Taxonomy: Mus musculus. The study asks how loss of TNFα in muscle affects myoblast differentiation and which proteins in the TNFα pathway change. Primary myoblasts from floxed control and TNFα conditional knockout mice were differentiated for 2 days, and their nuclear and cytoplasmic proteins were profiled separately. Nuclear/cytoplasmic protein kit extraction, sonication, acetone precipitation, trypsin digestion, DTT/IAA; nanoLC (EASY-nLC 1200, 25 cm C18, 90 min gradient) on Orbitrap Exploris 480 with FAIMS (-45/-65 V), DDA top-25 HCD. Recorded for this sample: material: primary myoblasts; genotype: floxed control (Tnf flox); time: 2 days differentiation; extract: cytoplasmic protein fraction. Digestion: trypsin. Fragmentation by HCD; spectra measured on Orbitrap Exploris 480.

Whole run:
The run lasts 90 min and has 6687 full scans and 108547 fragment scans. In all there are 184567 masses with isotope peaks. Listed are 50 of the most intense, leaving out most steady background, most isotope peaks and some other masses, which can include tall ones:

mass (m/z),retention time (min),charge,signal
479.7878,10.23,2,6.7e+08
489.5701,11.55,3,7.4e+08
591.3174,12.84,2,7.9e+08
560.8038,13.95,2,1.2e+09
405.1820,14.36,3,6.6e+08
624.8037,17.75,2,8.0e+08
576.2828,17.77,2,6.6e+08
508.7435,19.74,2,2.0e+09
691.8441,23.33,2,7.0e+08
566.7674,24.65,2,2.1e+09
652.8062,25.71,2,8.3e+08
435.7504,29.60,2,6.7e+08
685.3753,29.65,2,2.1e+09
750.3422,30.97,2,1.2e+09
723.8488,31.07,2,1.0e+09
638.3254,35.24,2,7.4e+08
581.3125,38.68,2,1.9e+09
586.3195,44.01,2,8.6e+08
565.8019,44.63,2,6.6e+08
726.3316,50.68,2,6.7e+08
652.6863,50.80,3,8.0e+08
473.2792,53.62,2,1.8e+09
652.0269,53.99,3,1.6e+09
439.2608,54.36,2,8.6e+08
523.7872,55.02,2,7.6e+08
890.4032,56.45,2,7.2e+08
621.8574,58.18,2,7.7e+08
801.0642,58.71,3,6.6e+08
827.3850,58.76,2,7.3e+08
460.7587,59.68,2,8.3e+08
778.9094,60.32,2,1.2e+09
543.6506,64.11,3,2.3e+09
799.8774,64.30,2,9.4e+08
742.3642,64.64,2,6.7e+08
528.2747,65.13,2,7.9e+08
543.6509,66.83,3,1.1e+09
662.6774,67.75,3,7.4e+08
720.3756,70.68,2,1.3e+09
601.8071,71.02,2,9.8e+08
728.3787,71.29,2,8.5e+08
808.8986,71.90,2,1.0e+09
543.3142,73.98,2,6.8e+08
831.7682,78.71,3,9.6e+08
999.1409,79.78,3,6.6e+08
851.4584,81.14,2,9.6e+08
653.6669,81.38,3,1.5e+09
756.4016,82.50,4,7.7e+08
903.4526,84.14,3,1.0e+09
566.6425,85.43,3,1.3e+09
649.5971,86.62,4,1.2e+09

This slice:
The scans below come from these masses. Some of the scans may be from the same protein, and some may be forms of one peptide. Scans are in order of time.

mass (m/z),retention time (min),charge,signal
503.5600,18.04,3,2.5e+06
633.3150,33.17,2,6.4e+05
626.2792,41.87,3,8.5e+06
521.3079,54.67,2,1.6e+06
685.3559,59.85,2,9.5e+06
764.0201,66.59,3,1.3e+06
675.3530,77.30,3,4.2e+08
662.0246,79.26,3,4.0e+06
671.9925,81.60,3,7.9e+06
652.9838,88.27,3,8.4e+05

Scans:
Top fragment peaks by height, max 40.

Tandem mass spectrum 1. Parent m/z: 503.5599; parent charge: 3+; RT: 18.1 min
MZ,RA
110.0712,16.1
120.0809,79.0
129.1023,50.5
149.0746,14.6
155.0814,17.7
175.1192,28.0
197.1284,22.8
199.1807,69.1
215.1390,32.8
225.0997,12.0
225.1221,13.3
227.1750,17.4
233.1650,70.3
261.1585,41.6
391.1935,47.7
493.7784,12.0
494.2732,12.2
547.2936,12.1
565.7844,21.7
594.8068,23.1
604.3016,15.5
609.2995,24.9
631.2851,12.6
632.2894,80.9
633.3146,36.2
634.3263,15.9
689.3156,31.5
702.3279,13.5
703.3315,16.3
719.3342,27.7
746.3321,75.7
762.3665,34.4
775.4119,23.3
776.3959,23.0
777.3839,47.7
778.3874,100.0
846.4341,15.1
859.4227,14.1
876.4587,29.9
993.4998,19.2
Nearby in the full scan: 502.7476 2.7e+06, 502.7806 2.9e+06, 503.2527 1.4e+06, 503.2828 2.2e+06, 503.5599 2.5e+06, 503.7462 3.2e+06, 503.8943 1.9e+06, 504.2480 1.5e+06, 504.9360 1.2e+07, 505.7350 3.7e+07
ID: MC[+57.0215]SHFDADEIKR
Posterior probability: 99%
Fragment annotation:
* 175.1192 = y1
* 846.4341 = y7
* 993.4998 = y8
* 565.7844 = y9++
* 609.2995 = y10++
* 689.3156 = y11++
* 110.0712 = H immonium
* 120.0809 = F immonium

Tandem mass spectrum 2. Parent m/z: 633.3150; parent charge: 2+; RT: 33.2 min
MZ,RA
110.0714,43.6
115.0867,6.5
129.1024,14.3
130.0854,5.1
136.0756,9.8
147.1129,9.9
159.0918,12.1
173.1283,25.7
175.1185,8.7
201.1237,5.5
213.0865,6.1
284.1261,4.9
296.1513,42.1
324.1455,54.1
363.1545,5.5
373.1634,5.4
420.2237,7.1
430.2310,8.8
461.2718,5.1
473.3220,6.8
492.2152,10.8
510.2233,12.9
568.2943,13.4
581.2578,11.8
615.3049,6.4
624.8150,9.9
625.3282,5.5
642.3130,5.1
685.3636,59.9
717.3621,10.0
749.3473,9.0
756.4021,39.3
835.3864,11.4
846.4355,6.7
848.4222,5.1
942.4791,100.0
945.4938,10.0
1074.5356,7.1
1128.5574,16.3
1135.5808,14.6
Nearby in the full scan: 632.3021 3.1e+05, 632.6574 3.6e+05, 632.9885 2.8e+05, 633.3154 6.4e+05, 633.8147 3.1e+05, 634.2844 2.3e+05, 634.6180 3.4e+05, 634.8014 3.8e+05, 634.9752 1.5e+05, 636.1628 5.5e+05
ID: HWWAPPSASAR
Posterior probability: 99%
Fragment annotation:
* 175.1185 = y1
* 685.3636 = y7
* 756.4021 = y8
* 942.4791 = y9
* 1128.5574 = y10
* 324.1455 = b2
* 510.2233 = b3
* 581.2578 = b4
* 492.2152 = b3-H2O
* 296.1513 = a2
* 373.1634 = int WW
* 110.0714 = H immonium
* 159.0918 = W immonium

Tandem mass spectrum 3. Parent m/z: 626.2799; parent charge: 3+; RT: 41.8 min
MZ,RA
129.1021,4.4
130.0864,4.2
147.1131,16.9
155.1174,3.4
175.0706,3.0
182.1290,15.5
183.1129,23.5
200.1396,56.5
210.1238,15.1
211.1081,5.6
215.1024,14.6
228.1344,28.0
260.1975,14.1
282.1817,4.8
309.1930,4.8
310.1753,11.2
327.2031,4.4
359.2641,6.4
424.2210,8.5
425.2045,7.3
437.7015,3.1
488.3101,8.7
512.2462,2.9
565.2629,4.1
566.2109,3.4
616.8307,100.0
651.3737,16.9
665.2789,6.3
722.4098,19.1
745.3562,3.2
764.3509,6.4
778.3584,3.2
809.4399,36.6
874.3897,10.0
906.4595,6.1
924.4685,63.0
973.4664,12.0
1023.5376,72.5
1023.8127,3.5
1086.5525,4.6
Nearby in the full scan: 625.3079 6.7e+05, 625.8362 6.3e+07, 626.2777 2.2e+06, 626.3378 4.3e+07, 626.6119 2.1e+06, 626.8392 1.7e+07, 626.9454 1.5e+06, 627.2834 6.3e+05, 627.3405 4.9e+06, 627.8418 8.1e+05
ID: no confident match
Several fragments fit a peptide of similar m/z: QVVDSAYEVIK, charge 2, m/z 625.84; its peaks: y1 147.1131, b2 228.1344, y2 260.1975, b3 327.2031, y3 359.2641, y4 488.3101, y5 651.3737, y6 722.4098, y7 809.4399, y8 924.4685, y9 1023.5376

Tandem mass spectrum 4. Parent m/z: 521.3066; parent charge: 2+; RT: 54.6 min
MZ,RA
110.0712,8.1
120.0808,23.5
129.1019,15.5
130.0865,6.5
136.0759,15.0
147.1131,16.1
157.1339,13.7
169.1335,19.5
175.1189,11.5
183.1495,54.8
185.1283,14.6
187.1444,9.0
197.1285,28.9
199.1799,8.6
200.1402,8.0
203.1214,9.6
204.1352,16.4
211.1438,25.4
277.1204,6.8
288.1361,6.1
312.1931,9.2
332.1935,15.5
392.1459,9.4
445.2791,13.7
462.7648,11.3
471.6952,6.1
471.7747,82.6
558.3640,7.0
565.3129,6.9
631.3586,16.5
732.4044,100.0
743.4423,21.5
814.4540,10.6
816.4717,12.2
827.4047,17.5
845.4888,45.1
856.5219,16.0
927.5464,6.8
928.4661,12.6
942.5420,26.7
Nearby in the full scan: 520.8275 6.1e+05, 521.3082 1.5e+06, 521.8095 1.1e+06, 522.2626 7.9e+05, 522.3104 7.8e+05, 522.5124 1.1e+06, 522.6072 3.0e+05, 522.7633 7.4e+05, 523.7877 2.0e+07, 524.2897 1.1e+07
ID: VPITWLQGK
Posterior probability: 90%
Fragment annotation:
* 147.1131 = y1
* 204.1352 = y2
* 332.1935 = y3
* 445.2791 = y4
* 631.3586 = y5
* 732.4044 = y6
* 845.4888 = y7
* 942.5420 = y8
* 471.7747 = y8++
* 197.1285 = b2
* 129.1019 = y1-H2O
* 130.0865 = y1-NH3
* 462.7648 = y8-H2O++
* 169.1335 = a2
* 183.1495 = int PI-CO
* 211.1438 = int PI
* 288.1361 = int TW
* 312.1931 = int PIT

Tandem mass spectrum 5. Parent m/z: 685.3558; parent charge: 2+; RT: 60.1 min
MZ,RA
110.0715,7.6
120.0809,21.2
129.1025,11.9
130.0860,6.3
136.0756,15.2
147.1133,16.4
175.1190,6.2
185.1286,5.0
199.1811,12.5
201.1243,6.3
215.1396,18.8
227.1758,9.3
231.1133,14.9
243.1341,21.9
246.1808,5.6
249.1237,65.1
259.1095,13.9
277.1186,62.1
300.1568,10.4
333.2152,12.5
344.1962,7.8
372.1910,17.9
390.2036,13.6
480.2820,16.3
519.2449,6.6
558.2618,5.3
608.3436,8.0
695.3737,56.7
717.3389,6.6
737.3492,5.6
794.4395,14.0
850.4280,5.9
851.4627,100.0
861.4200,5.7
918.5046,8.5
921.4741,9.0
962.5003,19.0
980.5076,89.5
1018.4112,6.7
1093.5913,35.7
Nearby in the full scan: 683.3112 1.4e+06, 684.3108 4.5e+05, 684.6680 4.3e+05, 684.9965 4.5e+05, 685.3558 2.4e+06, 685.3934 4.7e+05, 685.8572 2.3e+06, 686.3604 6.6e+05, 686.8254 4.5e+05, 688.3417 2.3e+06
ID: EFIEGVSQFSVK
Posterior probability: 99%
Fragment annotation:
* 147.1133 = y1
* 246.1808 = y2
* 333.2152 = y3
* 480.2820 = y4
* 608.3436 = y5
* 695.3737 = y6
* 794.4395 = y7
* 851.4627 = y8
* 980.5076 = y9
* 1093.5913 = y10
* 277.1186 = b2
* 390.2036 = b3
* 519.2449 = b4
* 129.1025 = y1-H2O
* 130.0860 = y1-NH3
* 962.5003 = y9-H2O
* 259.1095 = b2-H2O
* 372.1910 = b3-H2O
* 558.2618 = b5-H2O
* 249.1237 = a2
* 215.1396 = int IE-CO
* 243.1341 = int IE
* 300.1568 = int IEG
* 120.0809 = F immonium

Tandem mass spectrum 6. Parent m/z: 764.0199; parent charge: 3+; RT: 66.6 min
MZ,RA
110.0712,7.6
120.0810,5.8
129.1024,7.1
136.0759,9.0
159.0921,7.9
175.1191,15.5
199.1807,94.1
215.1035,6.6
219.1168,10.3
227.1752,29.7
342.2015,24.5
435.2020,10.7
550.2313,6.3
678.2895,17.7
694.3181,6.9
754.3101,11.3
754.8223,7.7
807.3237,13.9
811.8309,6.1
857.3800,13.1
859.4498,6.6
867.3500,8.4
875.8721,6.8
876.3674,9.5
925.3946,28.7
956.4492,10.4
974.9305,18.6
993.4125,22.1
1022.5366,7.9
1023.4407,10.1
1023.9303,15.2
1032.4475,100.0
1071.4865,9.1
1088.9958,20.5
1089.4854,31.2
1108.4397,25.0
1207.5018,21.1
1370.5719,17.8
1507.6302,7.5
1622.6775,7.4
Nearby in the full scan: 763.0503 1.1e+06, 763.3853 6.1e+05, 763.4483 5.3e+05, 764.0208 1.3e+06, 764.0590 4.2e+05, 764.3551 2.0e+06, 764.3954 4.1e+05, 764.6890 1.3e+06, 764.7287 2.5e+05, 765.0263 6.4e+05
ID: IIDVVQDHYVDWEQDMER
Posterior probability: 99%
Fragment annotation:
* 175.1191 = y1
* 435.2020 = y3
* 550.2313 = y4
* 678.2895 = y5
* 807.3237 = y6
* 993.4125 = y7
* 1108.4397 = y8
* 1207.5018 = y9
* 1370.5719 = y10
* 1507.6302 = y11
* 754.3101 = y11++
* 1622.6775 = y12
* 811.8309 = y12++
* 875.8721 = y13++
* 925.3946 = y14++
* 974.9305 = y15++
* 1032.4475 = y16++
* 1088.9958 = y17++
* 227.1752 = b2
* 342.2015 = b3
* 867.3500 = y13-NH3++
* 1023.4407 = y16-H2O++
* 1023.9303 = y16-NH3++
* 199.1807 = a2
* 215.1035 = int DV
* 110.0712 = H immonium
* 136.0759 = Y immonium
* 159.0921 = W immonium
* 876.3674 = y13++ iso1

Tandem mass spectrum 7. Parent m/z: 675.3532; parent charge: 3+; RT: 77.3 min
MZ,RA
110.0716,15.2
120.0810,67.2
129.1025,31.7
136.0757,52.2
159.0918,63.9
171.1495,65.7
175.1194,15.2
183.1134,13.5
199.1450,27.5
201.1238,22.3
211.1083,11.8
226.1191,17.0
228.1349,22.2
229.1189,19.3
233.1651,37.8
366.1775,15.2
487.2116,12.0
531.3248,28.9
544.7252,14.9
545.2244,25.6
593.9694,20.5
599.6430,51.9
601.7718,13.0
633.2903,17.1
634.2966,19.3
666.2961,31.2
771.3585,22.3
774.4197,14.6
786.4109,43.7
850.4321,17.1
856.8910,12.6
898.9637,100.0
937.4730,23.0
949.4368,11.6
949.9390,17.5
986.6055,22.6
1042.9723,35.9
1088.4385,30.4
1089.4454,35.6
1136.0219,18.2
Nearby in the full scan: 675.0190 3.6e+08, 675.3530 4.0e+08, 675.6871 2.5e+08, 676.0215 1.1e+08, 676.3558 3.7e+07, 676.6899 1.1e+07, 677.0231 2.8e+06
ID: LNPQTGLIDYDQLALTAR with a sodium ion in place of a proton (+21.982 Da); the site is not settled
Posterior probability: 40%
Next best: none of these [60%]
Fragment annotation:
* 175.1194 = y1
* 531.3248 = y5
* 786.4109 = y14++
* 850.4321 = y15++
* 898.9637 = y16++
* 599.6430 = y16+++
* 228.1349 = b2
* 211.1083 = b2-NH3
* 136.0757 = Y immonium

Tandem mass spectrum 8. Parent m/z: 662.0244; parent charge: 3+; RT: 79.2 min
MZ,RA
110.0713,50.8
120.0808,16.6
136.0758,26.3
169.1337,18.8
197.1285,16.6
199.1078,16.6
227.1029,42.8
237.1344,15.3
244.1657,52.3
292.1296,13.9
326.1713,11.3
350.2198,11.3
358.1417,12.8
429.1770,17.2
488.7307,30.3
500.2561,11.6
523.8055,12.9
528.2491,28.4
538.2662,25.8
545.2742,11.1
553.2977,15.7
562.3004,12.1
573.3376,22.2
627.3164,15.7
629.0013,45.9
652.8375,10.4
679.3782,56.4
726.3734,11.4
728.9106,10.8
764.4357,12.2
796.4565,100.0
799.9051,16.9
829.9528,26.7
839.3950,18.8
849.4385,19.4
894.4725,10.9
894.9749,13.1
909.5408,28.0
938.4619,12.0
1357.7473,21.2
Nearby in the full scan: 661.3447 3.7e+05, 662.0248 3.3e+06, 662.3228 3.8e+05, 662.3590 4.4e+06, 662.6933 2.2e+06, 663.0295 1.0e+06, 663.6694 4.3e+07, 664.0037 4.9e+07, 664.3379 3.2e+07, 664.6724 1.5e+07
ID: VPEMAVPDVHLPDVQLPK
Posterior probability: 99%
Fragment annotation:
* 244.1657 = y2
* 796.4565 = y7
* 909.5408 = y8
* 523.8055 = y9++
* 573.3376 = y10++
* 1357.7473 = y12
* 679.3782 = y12++
* 728.9106 = y13++
* 764.4357 = y14++
* 829.9528 = y15++
* 894.4725 = y16++
* 629.0013 = y17+++
* 197.1285 = b2
* 326.1713 = b3
* 528.2491 = b5
* 627.3164 = b6
* 839.3950 = b8
* 938.4619 = b9
* 538.2662 = b10++
* 169.1337 = a2
* 500.2561 = a5
* 199.1078 = int PE-CO
* 227.1029 = int PE
* 237.1344 = int VH
* 350.2198 = int VHL
* 358.1417 = int PEM
* 429.1770 = int PEMA
* 553.2977 = int PDVQL
* 562.3004 = int PDVHL
* 110.0713 = H immonium
* 894.9749 = y16++ iso1

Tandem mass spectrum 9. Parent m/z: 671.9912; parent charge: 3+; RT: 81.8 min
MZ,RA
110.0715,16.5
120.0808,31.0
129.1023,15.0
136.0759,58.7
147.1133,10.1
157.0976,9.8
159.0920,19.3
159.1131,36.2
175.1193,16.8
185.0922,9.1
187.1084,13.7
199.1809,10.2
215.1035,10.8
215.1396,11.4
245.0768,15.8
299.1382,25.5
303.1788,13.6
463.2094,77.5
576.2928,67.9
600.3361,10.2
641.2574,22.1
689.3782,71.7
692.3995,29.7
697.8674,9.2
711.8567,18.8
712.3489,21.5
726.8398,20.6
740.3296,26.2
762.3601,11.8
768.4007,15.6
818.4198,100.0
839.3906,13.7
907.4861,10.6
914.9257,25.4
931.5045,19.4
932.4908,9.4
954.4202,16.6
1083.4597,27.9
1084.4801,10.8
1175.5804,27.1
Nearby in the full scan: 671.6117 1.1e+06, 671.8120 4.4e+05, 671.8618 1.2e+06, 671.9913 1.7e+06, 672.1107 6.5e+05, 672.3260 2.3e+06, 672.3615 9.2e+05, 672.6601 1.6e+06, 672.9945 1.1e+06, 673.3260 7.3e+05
ID: YYGGAEVVDEIELLC[+57.0215]QR
Posterior probability: 99%
Fragment annotation:
* 175.1193 = y1
* 303.1788 = y2
* 463.2094 = y3
* 576.2928 = y4
* 689.3782 = y5
* 818.4198 = y6
* 931.5045 = y7
* 1175.5804 = y9
* 641.2574 = b6
* 740.3296 = b7
* 839.3906 = b8
* 954.4202 = b9
* 1083.4597 = b10
* 299.1382 = a2
* 187.1084 = int VD-CO
* 215.1035 = int VD
* 245.0768 = int DE
* 136.0759 = Y immonium

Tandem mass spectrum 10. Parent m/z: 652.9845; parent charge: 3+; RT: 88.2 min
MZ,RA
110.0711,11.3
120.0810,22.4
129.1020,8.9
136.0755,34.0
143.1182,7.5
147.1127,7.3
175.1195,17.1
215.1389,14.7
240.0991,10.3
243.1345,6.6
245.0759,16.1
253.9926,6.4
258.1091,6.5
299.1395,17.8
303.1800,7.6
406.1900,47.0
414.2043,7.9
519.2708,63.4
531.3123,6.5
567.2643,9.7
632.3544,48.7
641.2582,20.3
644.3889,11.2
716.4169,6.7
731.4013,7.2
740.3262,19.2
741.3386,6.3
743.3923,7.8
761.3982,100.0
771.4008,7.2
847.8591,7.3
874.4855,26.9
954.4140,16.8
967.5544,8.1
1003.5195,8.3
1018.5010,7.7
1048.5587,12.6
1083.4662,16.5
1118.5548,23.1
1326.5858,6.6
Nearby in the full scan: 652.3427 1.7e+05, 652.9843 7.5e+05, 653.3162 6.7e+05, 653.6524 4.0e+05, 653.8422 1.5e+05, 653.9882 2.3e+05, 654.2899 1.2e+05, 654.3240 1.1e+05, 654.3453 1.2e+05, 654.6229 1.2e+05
Compared with scan 9, this peptide measures about 57.02 Da lighter. Recurring here: that scan's b6, b7, b9, b10, y1 and y2. Moved by the same mass: that scan's y3 to 406.1900, y4 to 519.2708, y5 to 632.3544, y6 to 761.3982, y7 to 874.4855.
ID: YYGGAEVVDEIELLCQR
Posterior probability: 99%
Fragment annotation:
* 175.1195 = y1
* 303.1800 = y2
* 406.1900 = y3
* 519.2708 = y4
* 632.3544 = y5
* 761.3982 = y6
* 874.4855 = y7
* 1003.5195 = y8
* 1118.5548 = y9
* 641.2582 = b6
* 740.3262 = b7
* 954.4140 = b9
* 1083.4662 = b10
* 743.3923 = y6-H2O
* 299.1395 = a2
* 215.1389 = int EI-CO
* 240.0991 = int GAE-H2O
* 243.1345 = int EI
* 245.0759 = int DE
* 258.1091 = int GAE
* 136.0755 = Y immonium

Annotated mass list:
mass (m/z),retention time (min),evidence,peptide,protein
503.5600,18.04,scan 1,MC[+57.0215]SHFDADEIKR,Ppp3r1
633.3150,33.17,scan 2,HWWAPPSASAR,Lemd2
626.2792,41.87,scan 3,unknown,-
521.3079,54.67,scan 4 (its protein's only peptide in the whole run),VPITWLQGK,Agtr2 (rests on one peptide)
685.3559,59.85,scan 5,EFIEGVSQFSVK,Ppp3r1
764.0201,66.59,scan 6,IIDVVQDHYVDWEQDMER,Lemd2
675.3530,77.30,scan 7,"LNPQTGLIDYDQLALTAR plus a sodium ion in place of a proton (+21.982 Da), site not determined (only a guess)","Shmt2, if the peptide is right"
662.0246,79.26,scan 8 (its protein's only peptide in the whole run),VPEMAVPDVHLPDVQLPK,Prx (rests on one peptide)
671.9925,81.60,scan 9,YYGGAEVVDEIELLC[+57.0215]QR,Shmt2
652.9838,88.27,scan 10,YYGGAEVVDEIELLCQR,Shmt2

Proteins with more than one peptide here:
- Scans 1 and 5: 2 peptides of Calcineurin subunit B type 1 (Ppp3r1, Q63810). These scans cover residues 11-22 and 74-85 of its 170 residues.
- Scans 2 and 6: 2 peptides of LEM domain-containing protein 2 (Lemd2, Q6DVA0). These scans cover residues 169-179 and 426-443 of its 511 residues.